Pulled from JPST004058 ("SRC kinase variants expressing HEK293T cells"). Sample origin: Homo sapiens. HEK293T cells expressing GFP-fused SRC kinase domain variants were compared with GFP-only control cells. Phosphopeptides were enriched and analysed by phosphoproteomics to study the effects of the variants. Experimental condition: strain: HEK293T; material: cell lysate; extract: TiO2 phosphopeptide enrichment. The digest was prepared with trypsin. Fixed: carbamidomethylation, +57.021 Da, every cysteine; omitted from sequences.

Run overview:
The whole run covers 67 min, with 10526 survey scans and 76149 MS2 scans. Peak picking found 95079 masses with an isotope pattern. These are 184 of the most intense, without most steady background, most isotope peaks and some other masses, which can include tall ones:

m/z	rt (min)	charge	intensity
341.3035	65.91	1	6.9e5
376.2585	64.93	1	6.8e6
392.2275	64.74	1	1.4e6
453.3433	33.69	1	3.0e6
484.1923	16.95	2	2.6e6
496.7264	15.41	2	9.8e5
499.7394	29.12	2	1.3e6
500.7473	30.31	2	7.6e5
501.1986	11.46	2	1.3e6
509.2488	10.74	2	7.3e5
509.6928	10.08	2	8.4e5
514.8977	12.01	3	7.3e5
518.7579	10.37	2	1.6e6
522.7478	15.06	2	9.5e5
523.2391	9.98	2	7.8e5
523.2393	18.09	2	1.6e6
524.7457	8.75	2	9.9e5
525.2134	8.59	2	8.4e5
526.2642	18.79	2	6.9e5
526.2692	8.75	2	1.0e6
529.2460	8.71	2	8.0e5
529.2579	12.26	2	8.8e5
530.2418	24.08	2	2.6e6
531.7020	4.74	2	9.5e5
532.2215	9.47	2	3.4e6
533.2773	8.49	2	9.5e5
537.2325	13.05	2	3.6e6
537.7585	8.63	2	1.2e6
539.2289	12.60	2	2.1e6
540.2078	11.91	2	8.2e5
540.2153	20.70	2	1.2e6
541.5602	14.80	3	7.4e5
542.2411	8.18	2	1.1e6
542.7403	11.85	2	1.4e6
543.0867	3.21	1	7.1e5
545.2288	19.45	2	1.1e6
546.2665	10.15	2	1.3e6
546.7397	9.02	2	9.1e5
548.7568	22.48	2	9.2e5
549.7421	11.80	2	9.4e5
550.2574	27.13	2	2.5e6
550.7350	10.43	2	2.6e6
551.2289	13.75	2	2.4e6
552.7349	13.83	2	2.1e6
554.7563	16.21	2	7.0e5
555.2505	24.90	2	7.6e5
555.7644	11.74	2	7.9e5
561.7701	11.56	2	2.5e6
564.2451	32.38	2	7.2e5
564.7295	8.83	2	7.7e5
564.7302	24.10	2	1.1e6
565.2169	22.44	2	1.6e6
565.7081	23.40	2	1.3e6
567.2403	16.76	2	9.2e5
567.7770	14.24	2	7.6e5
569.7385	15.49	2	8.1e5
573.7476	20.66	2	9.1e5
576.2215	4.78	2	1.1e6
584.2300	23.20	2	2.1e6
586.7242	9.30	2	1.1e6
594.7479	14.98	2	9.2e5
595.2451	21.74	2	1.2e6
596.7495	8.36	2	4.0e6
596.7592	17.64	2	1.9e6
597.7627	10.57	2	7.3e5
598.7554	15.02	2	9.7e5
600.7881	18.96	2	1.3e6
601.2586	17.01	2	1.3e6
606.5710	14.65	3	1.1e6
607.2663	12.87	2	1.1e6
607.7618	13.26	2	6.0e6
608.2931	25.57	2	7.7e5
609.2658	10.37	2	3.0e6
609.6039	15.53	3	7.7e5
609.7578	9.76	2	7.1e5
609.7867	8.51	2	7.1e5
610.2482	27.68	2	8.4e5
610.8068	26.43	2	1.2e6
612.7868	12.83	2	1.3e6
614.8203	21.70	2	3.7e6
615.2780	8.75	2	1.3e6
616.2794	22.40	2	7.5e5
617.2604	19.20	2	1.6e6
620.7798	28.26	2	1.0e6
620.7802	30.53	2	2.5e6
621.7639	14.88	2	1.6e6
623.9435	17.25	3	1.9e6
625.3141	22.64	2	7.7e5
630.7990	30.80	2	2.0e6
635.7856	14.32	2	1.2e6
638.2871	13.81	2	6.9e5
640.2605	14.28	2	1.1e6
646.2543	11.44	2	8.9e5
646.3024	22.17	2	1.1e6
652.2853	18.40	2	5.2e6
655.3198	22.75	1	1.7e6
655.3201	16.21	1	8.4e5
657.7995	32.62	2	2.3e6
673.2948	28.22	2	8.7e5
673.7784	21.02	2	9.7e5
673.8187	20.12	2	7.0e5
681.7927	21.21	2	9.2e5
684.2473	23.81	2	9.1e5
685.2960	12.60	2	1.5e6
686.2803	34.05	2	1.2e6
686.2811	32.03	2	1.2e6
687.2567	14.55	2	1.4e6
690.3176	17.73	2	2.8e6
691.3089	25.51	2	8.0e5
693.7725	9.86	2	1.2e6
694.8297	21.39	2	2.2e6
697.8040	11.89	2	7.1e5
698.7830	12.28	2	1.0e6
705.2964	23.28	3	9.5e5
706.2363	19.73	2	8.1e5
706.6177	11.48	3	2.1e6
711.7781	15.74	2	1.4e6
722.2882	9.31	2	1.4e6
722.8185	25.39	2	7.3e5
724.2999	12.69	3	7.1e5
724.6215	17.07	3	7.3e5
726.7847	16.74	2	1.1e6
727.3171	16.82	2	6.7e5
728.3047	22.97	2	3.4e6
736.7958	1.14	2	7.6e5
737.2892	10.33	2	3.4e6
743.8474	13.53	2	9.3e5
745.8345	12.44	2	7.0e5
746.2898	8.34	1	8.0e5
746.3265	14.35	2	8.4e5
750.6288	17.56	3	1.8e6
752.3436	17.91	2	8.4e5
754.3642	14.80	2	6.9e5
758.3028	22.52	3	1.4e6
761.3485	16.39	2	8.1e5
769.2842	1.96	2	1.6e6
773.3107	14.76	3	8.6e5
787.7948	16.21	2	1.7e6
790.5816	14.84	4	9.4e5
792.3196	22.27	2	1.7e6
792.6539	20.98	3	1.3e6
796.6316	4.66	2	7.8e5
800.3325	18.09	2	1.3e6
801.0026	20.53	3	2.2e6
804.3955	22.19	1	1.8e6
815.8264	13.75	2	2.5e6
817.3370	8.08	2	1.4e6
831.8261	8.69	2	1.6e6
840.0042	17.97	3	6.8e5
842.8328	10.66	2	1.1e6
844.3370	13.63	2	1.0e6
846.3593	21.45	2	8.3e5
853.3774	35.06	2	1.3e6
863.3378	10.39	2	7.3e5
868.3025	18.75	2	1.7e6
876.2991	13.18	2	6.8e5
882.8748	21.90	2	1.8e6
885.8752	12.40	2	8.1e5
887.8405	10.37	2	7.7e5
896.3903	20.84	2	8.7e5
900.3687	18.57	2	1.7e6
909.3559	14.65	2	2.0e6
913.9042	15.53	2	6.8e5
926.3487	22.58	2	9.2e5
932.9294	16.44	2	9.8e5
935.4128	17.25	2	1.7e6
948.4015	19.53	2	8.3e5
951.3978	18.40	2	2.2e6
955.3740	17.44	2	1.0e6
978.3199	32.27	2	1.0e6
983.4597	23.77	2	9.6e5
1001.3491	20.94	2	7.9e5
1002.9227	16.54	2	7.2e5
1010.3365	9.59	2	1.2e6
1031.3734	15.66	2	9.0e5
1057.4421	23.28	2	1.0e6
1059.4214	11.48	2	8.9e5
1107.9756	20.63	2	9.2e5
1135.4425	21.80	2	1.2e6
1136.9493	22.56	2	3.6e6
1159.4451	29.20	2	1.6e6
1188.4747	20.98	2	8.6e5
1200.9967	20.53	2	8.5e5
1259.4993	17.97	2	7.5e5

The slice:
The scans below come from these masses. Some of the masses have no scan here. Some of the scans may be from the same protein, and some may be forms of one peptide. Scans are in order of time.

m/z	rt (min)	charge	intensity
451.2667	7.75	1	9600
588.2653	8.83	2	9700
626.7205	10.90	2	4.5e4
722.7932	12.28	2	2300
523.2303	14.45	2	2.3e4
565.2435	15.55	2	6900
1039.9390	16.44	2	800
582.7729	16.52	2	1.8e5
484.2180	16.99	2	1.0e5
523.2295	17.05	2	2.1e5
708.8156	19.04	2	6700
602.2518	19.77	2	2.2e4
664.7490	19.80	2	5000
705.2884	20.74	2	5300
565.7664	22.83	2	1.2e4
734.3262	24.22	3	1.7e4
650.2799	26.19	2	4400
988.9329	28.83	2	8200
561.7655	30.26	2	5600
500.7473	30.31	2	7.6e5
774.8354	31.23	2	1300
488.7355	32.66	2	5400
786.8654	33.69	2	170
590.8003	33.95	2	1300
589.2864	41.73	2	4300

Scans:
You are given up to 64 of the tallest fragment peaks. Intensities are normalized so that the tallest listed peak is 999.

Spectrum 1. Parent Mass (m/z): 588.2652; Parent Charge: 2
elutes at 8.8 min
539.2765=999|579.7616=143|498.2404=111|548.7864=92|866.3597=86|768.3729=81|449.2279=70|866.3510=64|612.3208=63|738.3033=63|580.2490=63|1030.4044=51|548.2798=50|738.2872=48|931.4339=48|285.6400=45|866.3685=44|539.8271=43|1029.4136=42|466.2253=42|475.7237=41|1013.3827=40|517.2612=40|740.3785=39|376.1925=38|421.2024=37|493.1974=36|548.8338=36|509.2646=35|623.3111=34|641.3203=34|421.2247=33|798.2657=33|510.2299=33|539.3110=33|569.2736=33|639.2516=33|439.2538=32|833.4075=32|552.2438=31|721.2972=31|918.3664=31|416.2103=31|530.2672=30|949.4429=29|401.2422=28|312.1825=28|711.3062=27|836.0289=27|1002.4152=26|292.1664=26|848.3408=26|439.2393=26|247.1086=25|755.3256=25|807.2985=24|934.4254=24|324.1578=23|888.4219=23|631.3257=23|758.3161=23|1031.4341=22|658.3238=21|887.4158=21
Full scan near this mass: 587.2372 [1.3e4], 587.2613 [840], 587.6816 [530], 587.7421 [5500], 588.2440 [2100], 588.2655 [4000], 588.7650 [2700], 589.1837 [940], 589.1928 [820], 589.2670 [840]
Assignments: 509.26: y4, 918.37: y8, 738.29: b7, 866.35: b8, 1029.41: b9, 292.17: y2-H2O, 421.20: y3-NH3, 498.24: b5-H3PO4, 569.27: b6-H3PO4, 768.37: b8-H3PO4, 848.34: b8-H2O, 931.43: b9-H3PO4, 466.23: b9-H3PO4(2+), 539.28: parent-H3PO4(2+), 579.76: parent-NH3(2+)
Best match: RTGS[Phospho]NAAQYK - probable, 95%; RT[Phospho]GSNAAQYK - unlikely, 5%

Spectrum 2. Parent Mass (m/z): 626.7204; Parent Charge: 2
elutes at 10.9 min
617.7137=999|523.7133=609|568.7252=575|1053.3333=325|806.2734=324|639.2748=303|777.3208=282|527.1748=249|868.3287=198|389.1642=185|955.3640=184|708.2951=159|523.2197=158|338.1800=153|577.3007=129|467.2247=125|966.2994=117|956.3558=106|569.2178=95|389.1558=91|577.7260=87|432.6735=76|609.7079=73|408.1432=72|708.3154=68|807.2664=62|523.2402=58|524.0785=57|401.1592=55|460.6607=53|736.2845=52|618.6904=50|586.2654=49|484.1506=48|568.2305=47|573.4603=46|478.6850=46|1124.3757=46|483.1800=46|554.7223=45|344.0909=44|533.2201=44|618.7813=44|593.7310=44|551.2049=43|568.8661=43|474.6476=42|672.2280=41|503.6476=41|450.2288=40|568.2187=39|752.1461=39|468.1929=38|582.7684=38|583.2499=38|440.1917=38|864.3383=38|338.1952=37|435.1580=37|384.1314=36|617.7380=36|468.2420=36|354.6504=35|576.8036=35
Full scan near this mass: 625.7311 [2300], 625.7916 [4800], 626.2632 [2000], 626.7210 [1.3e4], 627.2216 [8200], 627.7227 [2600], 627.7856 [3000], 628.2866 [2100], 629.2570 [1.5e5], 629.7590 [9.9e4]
Assignments: 338.18: y2, 467.22: y3, 639.27: y5, 806.27: y6, 966.30: y7, 1053.33: y8, 527.17: y8(2+), 1124.38: y9, 708.30: y6-H3PO4, 354.65: y6-H3PO4(2+), 868.33: y7-H3PO4, 474.65: y7-H2O(2+), 955.36: y8-H3PO4, 577.73: parent-H3PO4(2+), 617.71: parent-H2O(2+), 408.14: DEY internal
Best match: QASCS[Phospho]GDEYR - confident, 99%

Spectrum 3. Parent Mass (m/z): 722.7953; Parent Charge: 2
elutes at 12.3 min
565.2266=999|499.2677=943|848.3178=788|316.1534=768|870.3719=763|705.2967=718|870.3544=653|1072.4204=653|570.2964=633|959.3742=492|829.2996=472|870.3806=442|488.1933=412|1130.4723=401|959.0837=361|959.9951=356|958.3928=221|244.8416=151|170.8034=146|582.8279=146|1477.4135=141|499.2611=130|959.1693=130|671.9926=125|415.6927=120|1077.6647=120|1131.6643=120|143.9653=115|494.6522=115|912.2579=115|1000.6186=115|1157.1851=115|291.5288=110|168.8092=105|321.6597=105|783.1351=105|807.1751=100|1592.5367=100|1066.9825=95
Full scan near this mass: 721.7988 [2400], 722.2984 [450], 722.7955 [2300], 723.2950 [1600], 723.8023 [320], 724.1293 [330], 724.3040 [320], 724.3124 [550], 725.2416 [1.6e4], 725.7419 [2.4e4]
Assignments: 499.26: y4, 570.30: y5, 870.35: y7, 1072.42: y9, 565.23: y10(2+), 316.15: b3, 488.19: b5
Best match: DSLGDSGY[Phospho]ASQHK - confident, 98%

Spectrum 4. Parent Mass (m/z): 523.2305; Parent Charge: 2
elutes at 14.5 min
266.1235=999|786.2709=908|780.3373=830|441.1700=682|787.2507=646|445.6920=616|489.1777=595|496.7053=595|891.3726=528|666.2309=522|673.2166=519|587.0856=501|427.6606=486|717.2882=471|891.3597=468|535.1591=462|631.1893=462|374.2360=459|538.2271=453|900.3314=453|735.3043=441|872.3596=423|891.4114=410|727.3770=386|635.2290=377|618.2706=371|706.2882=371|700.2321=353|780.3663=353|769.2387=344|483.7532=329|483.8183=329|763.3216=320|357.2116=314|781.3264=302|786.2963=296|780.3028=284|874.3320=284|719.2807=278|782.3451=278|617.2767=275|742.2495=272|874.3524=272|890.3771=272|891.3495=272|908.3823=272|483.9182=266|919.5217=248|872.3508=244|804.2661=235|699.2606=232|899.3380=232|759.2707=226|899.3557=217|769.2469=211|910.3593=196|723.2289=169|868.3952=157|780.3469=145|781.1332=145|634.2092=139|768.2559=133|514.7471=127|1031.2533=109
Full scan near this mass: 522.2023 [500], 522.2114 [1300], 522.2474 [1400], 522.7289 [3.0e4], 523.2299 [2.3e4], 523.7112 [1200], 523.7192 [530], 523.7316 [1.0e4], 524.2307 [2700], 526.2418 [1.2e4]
Assignments: 374.24: y3, 617.28: y4, 780.34: y5, 908.38: y6, 266.12: b2, 786.27: b5, 899.34: b6, 357.21: y3-NH3, 891.36: y6-NH3, 768.26: b5-H2O, 769.24: b5-NH3, 441.17: b6-H2O(2+), 535.16: QYY[Phospho] internal
Best match: HQYY[Phospho]NLK - probable, 85%; HQY[Phospho]YNLK - unlikely, 15%

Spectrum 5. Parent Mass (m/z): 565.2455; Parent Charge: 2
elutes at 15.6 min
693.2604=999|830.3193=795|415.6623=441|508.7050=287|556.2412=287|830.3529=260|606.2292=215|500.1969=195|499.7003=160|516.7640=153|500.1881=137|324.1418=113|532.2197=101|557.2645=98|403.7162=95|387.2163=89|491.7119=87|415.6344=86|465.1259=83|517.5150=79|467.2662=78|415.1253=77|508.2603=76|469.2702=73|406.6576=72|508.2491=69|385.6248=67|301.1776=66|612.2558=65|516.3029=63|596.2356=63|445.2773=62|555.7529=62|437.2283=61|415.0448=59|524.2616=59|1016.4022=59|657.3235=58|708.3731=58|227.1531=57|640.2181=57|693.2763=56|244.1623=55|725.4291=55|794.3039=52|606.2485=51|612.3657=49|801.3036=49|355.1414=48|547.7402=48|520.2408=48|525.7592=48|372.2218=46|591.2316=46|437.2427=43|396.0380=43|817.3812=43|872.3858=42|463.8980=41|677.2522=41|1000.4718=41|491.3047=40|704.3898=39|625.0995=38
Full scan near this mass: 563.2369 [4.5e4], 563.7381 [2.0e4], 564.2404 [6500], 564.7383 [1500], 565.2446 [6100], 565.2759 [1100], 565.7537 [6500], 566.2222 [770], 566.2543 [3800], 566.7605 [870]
Assignments: 606.23: y4, 693.26: y5, 830.32: y6, 415.66: y6(2+), 1016.40: y7, 508.71: y7(2+), 437.23: b3, 524.26: b4, 406.66: y6-H2O(2+), 499.70: y7-H2O(2+), 500.19: y7-NH3(2+), 556.24: parent-H2O(2+)
Best match: IWHSSTY[Phospho]R - confident, 99%

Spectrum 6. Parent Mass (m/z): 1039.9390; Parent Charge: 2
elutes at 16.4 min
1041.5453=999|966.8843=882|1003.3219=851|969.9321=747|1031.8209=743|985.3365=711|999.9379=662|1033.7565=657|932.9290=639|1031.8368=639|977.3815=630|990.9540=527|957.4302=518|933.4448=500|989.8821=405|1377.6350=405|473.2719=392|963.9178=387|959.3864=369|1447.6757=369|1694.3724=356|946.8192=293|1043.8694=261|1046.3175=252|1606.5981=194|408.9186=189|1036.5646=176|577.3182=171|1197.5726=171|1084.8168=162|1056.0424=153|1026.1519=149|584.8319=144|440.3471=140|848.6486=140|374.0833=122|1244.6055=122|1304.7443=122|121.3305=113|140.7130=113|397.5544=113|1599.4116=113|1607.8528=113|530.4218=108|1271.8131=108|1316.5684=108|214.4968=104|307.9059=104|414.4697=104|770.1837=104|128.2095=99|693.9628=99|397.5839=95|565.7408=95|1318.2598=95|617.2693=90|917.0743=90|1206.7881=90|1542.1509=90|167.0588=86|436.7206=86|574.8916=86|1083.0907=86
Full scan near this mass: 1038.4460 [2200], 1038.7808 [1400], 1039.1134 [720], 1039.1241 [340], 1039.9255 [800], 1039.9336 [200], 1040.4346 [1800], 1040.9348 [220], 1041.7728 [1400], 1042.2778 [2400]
Assignments: nothing assigned
Best match: none found

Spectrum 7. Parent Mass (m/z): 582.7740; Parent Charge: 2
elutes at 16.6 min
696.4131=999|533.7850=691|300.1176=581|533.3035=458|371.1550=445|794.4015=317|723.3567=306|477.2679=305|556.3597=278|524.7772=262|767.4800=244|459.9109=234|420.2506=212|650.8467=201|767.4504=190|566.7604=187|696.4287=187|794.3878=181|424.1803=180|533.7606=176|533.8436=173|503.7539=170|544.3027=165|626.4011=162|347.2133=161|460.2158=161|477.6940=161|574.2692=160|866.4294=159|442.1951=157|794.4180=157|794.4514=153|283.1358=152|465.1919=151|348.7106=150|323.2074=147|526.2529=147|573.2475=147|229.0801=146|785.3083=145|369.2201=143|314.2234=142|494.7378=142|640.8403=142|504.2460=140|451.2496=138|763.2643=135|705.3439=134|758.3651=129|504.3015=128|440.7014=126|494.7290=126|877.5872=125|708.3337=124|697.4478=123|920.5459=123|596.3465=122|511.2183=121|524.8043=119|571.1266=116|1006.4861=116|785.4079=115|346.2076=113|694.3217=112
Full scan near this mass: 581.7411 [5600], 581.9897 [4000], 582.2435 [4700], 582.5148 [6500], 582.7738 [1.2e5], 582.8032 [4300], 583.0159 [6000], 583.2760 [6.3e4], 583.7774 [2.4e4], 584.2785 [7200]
Assignments: 556.36: y5, 723.36: y6, 794.39: y7, 526.25: y10(2+), 229.08: b2, 300.12: b3, 371.16: b4, 442.20: b5, 705.34: y6-H2O, 696.41: y7-H3PO4, 348.71: y7-H3PO4(2+), 767.45: y8-H3PO4, 460.22: y9-NH3(2+), 477.27: y10-H3PO4(2+), 424.18: b5-H2O, 511.22: b6-H3PO4, 533.79: parent-H3PO4(2+), 574.27: parent-NH3(2+)
Best match: [Acetyl]-ADAAAS[Phospho]PVGKR - confident, 99%

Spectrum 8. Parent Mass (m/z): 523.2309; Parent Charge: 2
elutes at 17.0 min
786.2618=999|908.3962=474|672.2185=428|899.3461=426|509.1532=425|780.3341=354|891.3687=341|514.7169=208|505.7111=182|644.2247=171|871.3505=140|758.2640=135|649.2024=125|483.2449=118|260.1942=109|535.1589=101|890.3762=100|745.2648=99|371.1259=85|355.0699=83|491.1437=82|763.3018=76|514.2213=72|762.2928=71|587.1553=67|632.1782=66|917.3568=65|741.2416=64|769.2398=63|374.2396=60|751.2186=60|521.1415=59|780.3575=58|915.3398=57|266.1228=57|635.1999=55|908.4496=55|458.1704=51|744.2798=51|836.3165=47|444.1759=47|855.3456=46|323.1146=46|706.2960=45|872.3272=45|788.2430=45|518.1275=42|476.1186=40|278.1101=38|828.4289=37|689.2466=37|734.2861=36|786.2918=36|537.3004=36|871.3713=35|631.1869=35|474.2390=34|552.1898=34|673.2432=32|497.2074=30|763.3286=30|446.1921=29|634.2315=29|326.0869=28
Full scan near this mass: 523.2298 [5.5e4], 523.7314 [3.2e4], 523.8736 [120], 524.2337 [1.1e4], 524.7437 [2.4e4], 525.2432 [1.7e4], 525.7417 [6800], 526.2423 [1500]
Same precursor as scan 4, but 3 min later. A modification may sit on another residue here, which would move the fragments between the two sites. Recurring here: scan 4's b2, b5, b6, y3, y5 and y6.
Assignments: 260.19: y2, 374.24: y3, 537.30: y4, 780.33: y5, 908.40: y6, 266.12: b2, 509.15: b3, 672.22: b4, 786.26: b5, 899.35: b6, 763.30: y5-NH3, 891.37: y6-NH3, 446.19: y6-NH3(2+), 491.14: b3-H2O, 769.24: b5-NH3, 644.22: a4, 758.26: a5, 871.35: a6, 474.24: parent-H3PO4(2+), 514.22: parent-H2O(2+), 514.72: parent-NH3(2+), 521.14: Y[Phospho]YN internal, 535.16: QY[Phospho]Y internal, 634.23: Y[Phospho]YNL internal, 649.20: QY[Phospho]YN internal
Best match: HQY[Phospho]YNLK - confident, 99%

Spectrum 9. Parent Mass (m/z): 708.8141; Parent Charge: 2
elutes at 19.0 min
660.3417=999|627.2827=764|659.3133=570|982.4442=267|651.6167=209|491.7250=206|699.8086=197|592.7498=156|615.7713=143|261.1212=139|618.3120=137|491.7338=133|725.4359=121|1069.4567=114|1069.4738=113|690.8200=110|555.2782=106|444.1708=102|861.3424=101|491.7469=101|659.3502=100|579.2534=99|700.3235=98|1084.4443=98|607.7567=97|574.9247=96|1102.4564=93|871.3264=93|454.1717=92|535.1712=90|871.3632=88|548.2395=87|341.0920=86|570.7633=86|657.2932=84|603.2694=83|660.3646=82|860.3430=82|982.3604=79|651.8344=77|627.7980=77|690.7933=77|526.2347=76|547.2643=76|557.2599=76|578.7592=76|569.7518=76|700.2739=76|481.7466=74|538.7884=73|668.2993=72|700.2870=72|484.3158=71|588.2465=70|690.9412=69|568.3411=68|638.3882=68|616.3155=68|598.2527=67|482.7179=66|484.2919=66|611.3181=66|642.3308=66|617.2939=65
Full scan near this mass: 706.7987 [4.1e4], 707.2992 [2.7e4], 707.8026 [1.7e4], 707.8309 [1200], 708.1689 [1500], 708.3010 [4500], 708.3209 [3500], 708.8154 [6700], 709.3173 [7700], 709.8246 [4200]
Assignments: 484.29: y4, 982.44: y8, 491.73: y8(2+), 1069.47: y9, 578.76: y10(2+), 627.28: y11(2+), 261.12: b2, 482.72: y8-H2O(2+), 526.23: y9-H2O(2+), 569.75: y10-H2O(2+), 699.81: parent-H2O(2+)
Best match: YPSSPY[Phospho]SAHISK - probable, 85%

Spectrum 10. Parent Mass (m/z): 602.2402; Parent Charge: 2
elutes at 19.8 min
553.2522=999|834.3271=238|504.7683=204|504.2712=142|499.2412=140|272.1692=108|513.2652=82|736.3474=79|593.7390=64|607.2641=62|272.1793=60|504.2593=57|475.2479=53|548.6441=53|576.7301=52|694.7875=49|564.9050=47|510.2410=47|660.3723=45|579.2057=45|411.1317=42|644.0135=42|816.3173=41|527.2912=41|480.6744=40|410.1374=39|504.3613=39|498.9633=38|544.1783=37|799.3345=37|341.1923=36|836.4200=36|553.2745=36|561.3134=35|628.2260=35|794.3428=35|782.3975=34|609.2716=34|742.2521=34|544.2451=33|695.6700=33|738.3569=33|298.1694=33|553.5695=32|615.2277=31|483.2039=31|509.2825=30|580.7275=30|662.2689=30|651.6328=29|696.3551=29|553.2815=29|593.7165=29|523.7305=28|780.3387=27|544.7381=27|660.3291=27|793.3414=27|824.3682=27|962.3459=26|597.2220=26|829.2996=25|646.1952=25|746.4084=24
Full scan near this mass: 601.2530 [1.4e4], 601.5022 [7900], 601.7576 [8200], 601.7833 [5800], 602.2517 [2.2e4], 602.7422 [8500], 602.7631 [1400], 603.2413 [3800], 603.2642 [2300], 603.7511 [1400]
Assignments: 272.17: y2, 607.26: y5, 793.34: y6, 411.13: b3, 597.22: b4, 341.19: y3-H3PO4, 509.28: y5-H3PO4, 782.40: y7-H3PO4, 499.24: b4-H3PO4, 579.21: b4-H2O, 834.33: b7-H3PO4, 553.25: parent-H3PO4(2+), 593.72: parent-NH3(2+)
Best match: S[Phospho]RSWPAS[Phospho]PR - probable, 95%

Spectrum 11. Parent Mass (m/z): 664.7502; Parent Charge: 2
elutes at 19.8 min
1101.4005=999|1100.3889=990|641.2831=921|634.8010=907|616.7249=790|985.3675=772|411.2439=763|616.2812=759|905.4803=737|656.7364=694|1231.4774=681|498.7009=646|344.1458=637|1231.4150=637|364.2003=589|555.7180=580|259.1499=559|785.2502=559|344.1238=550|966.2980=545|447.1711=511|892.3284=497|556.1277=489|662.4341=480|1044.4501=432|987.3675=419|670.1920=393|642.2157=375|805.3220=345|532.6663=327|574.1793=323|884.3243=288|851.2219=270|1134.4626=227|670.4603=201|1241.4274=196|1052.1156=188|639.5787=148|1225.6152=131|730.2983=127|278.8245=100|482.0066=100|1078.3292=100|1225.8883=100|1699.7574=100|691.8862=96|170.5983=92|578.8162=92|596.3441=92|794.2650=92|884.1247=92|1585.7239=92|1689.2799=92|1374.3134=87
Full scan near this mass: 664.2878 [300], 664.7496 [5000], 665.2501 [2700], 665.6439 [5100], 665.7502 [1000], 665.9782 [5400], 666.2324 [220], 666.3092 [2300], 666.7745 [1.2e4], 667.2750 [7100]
Assignments: 641.28: y5, 884.32: y6, 985.37: y7, 1100.39: y8, 1231.42: y9, 344.12: b3, 966.30: b7, 670.19: b5-H2O, 1101.40: y8 isotope
Best match: PMDTY[Phospho]YDSTR - probable, 95%

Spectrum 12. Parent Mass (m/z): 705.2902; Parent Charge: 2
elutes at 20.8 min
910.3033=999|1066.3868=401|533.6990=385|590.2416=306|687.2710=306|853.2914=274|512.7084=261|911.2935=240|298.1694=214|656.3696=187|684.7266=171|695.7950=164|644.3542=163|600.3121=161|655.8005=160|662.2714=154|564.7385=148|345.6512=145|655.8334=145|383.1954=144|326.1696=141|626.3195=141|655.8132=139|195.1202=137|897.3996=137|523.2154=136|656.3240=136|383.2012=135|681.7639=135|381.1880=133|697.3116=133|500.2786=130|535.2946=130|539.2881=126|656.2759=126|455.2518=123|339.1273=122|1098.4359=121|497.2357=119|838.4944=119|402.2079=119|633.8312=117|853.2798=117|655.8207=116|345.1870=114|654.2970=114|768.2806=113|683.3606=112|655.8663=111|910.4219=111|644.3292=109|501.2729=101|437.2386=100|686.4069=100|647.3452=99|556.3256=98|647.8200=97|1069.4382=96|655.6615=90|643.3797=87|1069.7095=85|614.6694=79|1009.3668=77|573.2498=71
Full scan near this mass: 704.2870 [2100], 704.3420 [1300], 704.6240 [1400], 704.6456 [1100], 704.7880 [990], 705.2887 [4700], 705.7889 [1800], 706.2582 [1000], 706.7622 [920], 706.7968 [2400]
Assignments: 523.22: y4, 853.28: y6, 910.30: y7, 1009.37: y8, 1066.39: y9, 533.70: y9(2+), 590.24: y10(2+), 500.28: b5, 644.33: b7, 326.17: b3-H2O, 383.20: b4-H2O, 539.29: b6-H2O, 626.32: b7-H2O
Best match: ETIGVGSY[Phospho]SECK - confident, 99%

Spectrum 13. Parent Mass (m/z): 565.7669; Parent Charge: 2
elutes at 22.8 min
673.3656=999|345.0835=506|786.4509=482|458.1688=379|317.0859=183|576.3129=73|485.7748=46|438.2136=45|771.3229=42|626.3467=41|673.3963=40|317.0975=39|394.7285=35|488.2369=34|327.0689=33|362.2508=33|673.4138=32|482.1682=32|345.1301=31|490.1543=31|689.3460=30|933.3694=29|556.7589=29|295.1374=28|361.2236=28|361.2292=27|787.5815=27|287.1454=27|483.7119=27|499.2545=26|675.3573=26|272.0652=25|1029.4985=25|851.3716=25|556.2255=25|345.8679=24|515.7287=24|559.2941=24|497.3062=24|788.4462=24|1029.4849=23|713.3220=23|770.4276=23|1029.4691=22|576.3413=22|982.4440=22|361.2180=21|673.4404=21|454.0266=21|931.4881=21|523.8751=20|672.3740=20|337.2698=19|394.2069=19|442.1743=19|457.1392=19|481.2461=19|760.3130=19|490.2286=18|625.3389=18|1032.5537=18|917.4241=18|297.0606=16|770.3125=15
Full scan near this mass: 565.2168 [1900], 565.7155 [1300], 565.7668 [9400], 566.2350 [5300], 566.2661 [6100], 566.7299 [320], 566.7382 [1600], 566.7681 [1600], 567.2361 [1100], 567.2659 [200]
Assignments: 361.22: y3, 576.31: y5, 673.37: y6, 786.45: y7, 1029.47: y8, 345.08: b2, 458.17: b3, 770.31: b6, 559.29: y5-NH3, 327.07: b2-H2O, 851.37: b7-H2O, 317.09: a2, 556.76: parent-H2O(2+), 499.25: PSQVS internal
Best match: TY[Phospho]LPSQVSR - probable, 95%

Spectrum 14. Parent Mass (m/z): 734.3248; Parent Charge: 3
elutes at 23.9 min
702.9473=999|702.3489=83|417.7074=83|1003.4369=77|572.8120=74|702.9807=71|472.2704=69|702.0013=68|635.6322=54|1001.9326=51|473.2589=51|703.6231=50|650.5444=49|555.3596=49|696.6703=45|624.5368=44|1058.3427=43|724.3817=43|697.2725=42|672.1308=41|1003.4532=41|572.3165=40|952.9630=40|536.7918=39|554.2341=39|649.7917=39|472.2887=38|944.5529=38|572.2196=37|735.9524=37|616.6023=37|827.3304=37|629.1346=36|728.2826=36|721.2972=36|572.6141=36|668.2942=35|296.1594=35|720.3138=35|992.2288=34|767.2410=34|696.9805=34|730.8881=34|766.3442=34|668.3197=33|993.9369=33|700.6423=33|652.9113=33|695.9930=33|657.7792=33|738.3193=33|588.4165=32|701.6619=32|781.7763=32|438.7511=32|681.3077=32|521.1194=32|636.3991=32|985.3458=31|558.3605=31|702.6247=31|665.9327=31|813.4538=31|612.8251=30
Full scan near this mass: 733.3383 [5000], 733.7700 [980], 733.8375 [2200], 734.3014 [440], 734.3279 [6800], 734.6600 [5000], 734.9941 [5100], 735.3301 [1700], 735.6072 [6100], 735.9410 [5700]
Assignments: 1058.34: y9, 1001.93: y18(2+), 700.64: y19(3+), 296.16: b3, 472.27: b9(2+), 536.79: b10(2+), 572.32: b11(2+), 701.66: parent-H3PO4(3+), 702.00: parent-H3PO4(3+) isotope
Best match: TPPPRPSPLEAGS[Phospho]DGCEEPK - probable, 90%

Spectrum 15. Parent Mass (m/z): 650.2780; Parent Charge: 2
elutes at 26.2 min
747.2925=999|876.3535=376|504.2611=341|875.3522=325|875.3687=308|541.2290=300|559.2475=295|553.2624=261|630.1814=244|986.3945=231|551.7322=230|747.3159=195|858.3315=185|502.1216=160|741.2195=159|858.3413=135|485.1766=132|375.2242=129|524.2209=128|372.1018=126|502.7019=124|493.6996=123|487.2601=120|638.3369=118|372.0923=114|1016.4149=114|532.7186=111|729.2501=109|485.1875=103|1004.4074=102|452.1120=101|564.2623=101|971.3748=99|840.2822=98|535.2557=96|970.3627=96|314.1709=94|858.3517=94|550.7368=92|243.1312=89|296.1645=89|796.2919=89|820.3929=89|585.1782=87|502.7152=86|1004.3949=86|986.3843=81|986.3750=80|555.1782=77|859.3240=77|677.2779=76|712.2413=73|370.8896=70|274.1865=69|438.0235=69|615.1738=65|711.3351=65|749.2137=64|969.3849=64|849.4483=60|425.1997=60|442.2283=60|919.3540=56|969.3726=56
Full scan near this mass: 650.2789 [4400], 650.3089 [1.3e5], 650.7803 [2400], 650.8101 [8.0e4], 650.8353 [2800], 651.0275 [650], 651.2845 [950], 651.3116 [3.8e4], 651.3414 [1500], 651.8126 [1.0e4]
Assignments: 375.22: y3, 504.26: y4, 747.29: y5, 875.35: y6, 1004.39: y7, 502.70: y7(2+), 559.25: y8(2+), 296.16: b3, 425.20: b4, 553.26: b5, 796.29: b6, 858.33: y6-NH3, 986.38: y7-H2O, 493.70: y7-H2O(2+), 550.74: y8-NH3(2+), 535.26: b5-H2O, 314.17: ALE internal, 442.23: ALEQ internal, 502.12: Y[Phospho]EE internal, 630.18: EQY[Phospho]E internal
Best match: [Gln->pyro-Glu]-QALEQY[Phospho]EEVK - confident, 99%

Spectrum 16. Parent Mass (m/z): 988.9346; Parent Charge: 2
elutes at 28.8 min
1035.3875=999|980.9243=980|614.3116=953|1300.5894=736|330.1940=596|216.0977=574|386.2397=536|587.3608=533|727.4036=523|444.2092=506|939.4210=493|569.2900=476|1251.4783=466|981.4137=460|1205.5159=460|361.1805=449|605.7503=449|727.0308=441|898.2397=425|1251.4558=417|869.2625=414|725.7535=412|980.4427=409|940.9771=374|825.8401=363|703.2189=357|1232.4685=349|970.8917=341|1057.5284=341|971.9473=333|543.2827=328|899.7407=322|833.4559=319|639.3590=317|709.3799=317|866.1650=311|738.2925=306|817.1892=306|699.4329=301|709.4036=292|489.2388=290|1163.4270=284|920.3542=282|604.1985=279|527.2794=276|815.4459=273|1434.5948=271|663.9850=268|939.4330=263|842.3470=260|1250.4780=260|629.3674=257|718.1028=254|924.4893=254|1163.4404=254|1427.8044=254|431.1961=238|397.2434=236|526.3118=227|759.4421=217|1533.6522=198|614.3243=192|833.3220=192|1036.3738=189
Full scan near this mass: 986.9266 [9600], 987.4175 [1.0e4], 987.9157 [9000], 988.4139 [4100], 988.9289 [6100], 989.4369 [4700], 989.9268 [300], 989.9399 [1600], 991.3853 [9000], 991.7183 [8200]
Assignments: 361.18: y3, 489.24: y4, 833.32: y6, 920.35: y7, 1035.39: y8, 1163.44: y9, 1250.48: y10, 1434.59: y12, 1533.65: y13, 216.10: b2, 444.21: b4, 543.28: b5, 614.31: b6, 727.40: b7, 1057.53: b10, 1232.47: y10-H2O, 709.38: b7-H2O, 924.49: b9-H2O
Best match: SQIDVALSQDSTY[Phospho]QGER - confident, 99%

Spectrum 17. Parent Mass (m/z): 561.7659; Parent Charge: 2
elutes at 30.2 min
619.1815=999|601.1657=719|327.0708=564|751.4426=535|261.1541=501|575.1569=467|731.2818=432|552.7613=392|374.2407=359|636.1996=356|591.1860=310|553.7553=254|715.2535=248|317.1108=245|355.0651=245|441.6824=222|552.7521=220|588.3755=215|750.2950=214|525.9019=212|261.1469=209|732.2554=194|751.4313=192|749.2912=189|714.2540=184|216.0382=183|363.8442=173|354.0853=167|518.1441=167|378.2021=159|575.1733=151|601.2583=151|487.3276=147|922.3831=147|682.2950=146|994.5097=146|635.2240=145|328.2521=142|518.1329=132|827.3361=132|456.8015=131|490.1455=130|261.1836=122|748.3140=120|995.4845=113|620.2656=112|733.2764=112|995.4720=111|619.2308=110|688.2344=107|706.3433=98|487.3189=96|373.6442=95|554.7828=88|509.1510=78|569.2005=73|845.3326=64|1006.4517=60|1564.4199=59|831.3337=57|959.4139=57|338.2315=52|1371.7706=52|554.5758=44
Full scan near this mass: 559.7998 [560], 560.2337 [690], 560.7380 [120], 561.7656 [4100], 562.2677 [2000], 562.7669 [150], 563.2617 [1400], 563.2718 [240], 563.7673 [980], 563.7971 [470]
Assignments: 261.15: y2, 374.24: y3, 487.33: y4, 588.38: y5, 751.43: y6, 636.20: b4, 749.29: b5, 354.09: b2-H2O, 355.07: b2-NH3, 518.13: b3-NH3, 619.18: b4-NH3, 731.28: b5-H2O, 732.26: b5-NH3, 845.33: b6-NH3, 552.76: parent-H2O(2+), 378.20: YTL internal
Best match: QY[Phospho]YTLLNK - confident, 99%

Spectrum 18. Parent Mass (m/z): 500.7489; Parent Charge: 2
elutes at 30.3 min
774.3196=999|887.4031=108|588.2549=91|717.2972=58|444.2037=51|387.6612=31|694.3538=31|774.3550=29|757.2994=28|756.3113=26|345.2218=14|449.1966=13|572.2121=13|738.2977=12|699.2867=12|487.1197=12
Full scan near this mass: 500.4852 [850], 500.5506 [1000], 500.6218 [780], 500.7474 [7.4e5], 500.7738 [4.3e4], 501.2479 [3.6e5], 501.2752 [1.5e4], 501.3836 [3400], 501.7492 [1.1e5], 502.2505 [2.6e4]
Assignments: 345.22: y3, 588.25: y4, 717.30: y5, 774.32: y6, 387.66: y6(2+), 887.40: y7, 444.20: y7(2+), 699.29: y5-H2O, 756.31: y6-H2O, 757.30: y6-NH3, 487.12: GEY[Phospho]G internal
Best match: LIGEY[Phospho]GLR - confident, 99%

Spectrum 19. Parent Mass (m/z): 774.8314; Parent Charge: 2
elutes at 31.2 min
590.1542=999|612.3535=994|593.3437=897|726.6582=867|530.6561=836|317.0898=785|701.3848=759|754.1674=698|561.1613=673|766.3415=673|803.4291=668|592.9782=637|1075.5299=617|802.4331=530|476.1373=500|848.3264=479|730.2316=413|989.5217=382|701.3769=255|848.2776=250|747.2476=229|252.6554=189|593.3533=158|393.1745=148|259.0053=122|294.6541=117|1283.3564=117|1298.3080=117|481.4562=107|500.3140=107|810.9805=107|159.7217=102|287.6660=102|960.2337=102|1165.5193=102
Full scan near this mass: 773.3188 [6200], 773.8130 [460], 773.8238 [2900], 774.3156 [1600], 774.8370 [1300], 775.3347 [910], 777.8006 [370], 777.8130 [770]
Assignments: 701.38: y6, 802.43: y7, 1075.53: y9, 561.16: b4, 747.25: b5, 848.28: b6, 317.09: a2
Best match: TY[Phospho]ESWTPEQISK - likely, 75%; T[Phospho]YESWTPEQISK - unlikely, 10%

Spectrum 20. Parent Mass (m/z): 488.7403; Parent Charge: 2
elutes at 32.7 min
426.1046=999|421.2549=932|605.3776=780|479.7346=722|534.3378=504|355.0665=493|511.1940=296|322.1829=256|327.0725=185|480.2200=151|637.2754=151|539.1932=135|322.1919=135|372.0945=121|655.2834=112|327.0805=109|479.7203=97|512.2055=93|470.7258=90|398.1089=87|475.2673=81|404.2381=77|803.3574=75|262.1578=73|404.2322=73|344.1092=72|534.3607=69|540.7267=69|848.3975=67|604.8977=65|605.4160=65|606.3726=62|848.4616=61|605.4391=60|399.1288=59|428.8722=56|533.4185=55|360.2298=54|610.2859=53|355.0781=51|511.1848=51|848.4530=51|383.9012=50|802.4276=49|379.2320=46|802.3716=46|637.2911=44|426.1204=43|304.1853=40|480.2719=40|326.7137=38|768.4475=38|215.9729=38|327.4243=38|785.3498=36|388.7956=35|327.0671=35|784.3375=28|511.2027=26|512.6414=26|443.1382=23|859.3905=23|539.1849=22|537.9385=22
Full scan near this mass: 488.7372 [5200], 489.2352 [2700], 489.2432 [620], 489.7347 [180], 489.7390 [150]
Assignments: 322.18: y2, 421.25: y3, 534.34: y4, 605.38: y5, 848.40: y6, 372.09: b2, 443.14: b3, 655.28: b5, 404.23: y3-NH3, 355.07: b2-NH3, 426.10: b3-NH3, 539.19: b4-NH3, 637.28: b5-H2O, 784.34: b6-H2O, 479.73: parent-H2O(2+), 480.22: parent-NH3(2+), 360.23: IVF internal
Best match: QY[Phospho]AIVFR - confident, 98%

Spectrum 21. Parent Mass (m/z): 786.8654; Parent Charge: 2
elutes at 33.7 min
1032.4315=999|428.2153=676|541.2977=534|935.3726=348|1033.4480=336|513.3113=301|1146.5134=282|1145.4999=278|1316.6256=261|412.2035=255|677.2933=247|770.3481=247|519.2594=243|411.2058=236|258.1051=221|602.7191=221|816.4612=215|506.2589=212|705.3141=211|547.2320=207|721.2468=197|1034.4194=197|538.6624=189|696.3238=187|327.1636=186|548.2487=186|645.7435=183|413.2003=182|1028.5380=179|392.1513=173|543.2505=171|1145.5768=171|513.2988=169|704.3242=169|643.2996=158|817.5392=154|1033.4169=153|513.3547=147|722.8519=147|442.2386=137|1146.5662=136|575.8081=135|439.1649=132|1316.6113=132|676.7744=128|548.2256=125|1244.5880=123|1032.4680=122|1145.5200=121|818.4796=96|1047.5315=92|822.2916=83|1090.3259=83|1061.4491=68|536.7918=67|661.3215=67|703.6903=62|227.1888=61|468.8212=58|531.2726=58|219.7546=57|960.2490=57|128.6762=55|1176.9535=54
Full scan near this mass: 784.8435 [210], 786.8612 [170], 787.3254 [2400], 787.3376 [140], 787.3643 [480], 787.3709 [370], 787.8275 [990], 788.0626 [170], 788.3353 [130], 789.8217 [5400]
Assignments: 721.25: y5, 822.29: y6, 935.37: y7, 1032.43: y8, 1145.52: y9, 1244.59: y10, 258.11: b2, 428.22: b4, 541.30: b5, 643.30: PLTDSE internal
Best match: EQAVIPLTDSEY[Phospho]K - confident, 99%

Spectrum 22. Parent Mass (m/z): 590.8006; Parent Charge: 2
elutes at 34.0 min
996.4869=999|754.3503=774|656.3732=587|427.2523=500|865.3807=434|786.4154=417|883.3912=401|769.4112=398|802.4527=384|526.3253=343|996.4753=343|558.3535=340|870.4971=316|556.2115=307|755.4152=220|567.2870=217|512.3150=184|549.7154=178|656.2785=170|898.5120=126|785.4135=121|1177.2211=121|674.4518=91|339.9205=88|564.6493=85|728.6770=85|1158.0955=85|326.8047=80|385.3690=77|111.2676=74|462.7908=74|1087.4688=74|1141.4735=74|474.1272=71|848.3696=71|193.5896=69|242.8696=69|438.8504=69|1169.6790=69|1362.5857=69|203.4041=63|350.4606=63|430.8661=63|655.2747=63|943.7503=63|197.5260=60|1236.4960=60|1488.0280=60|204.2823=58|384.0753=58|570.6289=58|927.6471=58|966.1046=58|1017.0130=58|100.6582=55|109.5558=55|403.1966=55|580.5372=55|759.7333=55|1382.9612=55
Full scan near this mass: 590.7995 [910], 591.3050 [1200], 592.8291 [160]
Assignments: 556.21: y5, 655.27: y6, 754.35: y7, 883.39: y8, 996.48: y9, 427.25: b4, 526.33: b5, 656.37: y7-H3PO4, 785.41: y8-H3PO4, 865.38: y8-H2O
Best match: ALLEVVQS[Phospho]GGK - confident, 99%

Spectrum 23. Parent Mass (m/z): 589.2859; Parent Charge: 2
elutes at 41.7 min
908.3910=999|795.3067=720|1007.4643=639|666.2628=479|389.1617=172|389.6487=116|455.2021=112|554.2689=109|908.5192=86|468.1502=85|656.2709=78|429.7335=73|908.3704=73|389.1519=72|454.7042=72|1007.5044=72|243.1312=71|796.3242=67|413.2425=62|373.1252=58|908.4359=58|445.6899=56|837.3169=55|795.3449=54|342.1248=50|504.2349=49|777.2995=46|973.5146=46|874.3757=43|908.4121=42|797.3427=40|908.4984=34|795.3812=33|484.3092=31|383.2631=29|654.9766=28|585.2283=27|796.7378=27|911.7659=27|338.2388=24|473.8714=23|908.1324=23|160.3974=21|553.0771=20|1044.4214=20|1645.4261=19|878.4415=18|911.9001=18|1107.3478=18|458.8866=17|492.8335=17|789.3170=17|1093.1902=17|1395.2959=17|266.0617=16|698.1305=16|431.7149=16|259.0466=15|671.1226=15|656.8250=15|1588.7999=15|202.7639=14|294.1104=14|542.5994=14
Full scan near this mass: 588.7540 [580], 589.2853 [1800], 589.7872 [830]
Assignments: 666.26: y4, 795.31: y5, 908.39: y6, 454.70: y6(2+), 1007.46: y7, 504.23: y7(2+), 383.26: b4, 777.30: y5-H2O, 389.15: y5-H2O(2+), 389.65: y5-NH3(2+), 445.69: y6-H2O(2+), 585.23: VLEY[Phospho] internal
Best match: AVVLEY[Phospho]FTR - confident, 98%

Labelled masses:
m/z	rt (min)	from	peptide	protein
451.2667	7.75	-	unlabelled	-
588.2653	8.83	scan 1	RTGS[Phospho]NAAQYK (site uncertain)	AFAP1
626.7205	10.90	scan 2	QASCS[Phospho]GDEYR	PGM3
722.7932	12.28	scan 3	DSLGDSGY[Phospho]ASQHK	FOXN3
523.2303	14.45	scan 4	HQYY[Phospho]NLK (site uncertain)	GTF2F2
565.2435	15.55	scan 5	IWHSSTY[Phospho]R	COPB2
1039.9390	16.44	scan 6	unlabelled	-
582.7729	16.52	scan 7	[Acetyl]-ADAAAS[Phospho]PVGKR	KDM3B
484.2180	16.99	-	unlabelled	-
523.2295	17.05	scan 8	HQY[Phospho]YNLK	GTF2F2
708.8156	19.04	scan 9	YPSSPY[Phospho]SAHISK	TTC28
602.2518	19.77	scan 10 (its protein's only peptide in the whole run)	S[Phospho]RSWPAS[Phospho]PR	PTOV1 (rests on one peptide)
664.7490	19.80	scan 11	PMDTY[Phospho]YDSTR	DYNC2H1
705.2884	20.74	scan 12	ETIGVGSY[Phospho]SECK	RPS6KA1
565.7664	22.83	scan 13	TY[Phospho]LPSQVSR	COPB2
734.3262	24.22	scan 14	TPPPRPSPLEAGS[Phospho]DGCEEPK	SPINDOC
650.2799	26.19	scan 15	[Gln->pyro-Glu]-QALEQY[Phospho]EEVK	SWAP70
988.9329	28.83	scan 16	SQIDVALSQDSTY[Phospho]QGER	UPF1
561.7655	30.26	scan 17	QY[Phospho]YTLLNK	G3BP2
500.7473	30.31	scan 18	LIGEY[Phospho]GLR	RPS9
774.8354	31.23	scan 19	TY[Phospho]ESWTPEQISK (site uncertain)	DYNC2H1
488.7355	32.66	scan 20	QY[Phospho]AIVFR	NFKB2
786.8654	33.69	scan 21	EQAVIPLTDSEY[Phospho]K	OTUD7B
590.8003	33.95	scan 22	ALLEVVQS[Phospho]GGK	PSMA7 (or a close relative)
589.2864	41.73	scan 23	AVVLEY[Phospho]FTR	POP4

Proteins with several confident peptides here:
- Scans 5 and 13: 2 peptides of Coatomer subunit beta' (COPB2, P35606). These scans cover residues 255-262 and 760-768 of its 906 residues.
- Scans 11 and 19: 2 peptides of Cytoplasmic dynein 2 heavy chain 1 (DYNC2H1, Q8NCM8). These scans cover residues 2226-2235 and 3843-3854 of its 4307 residues.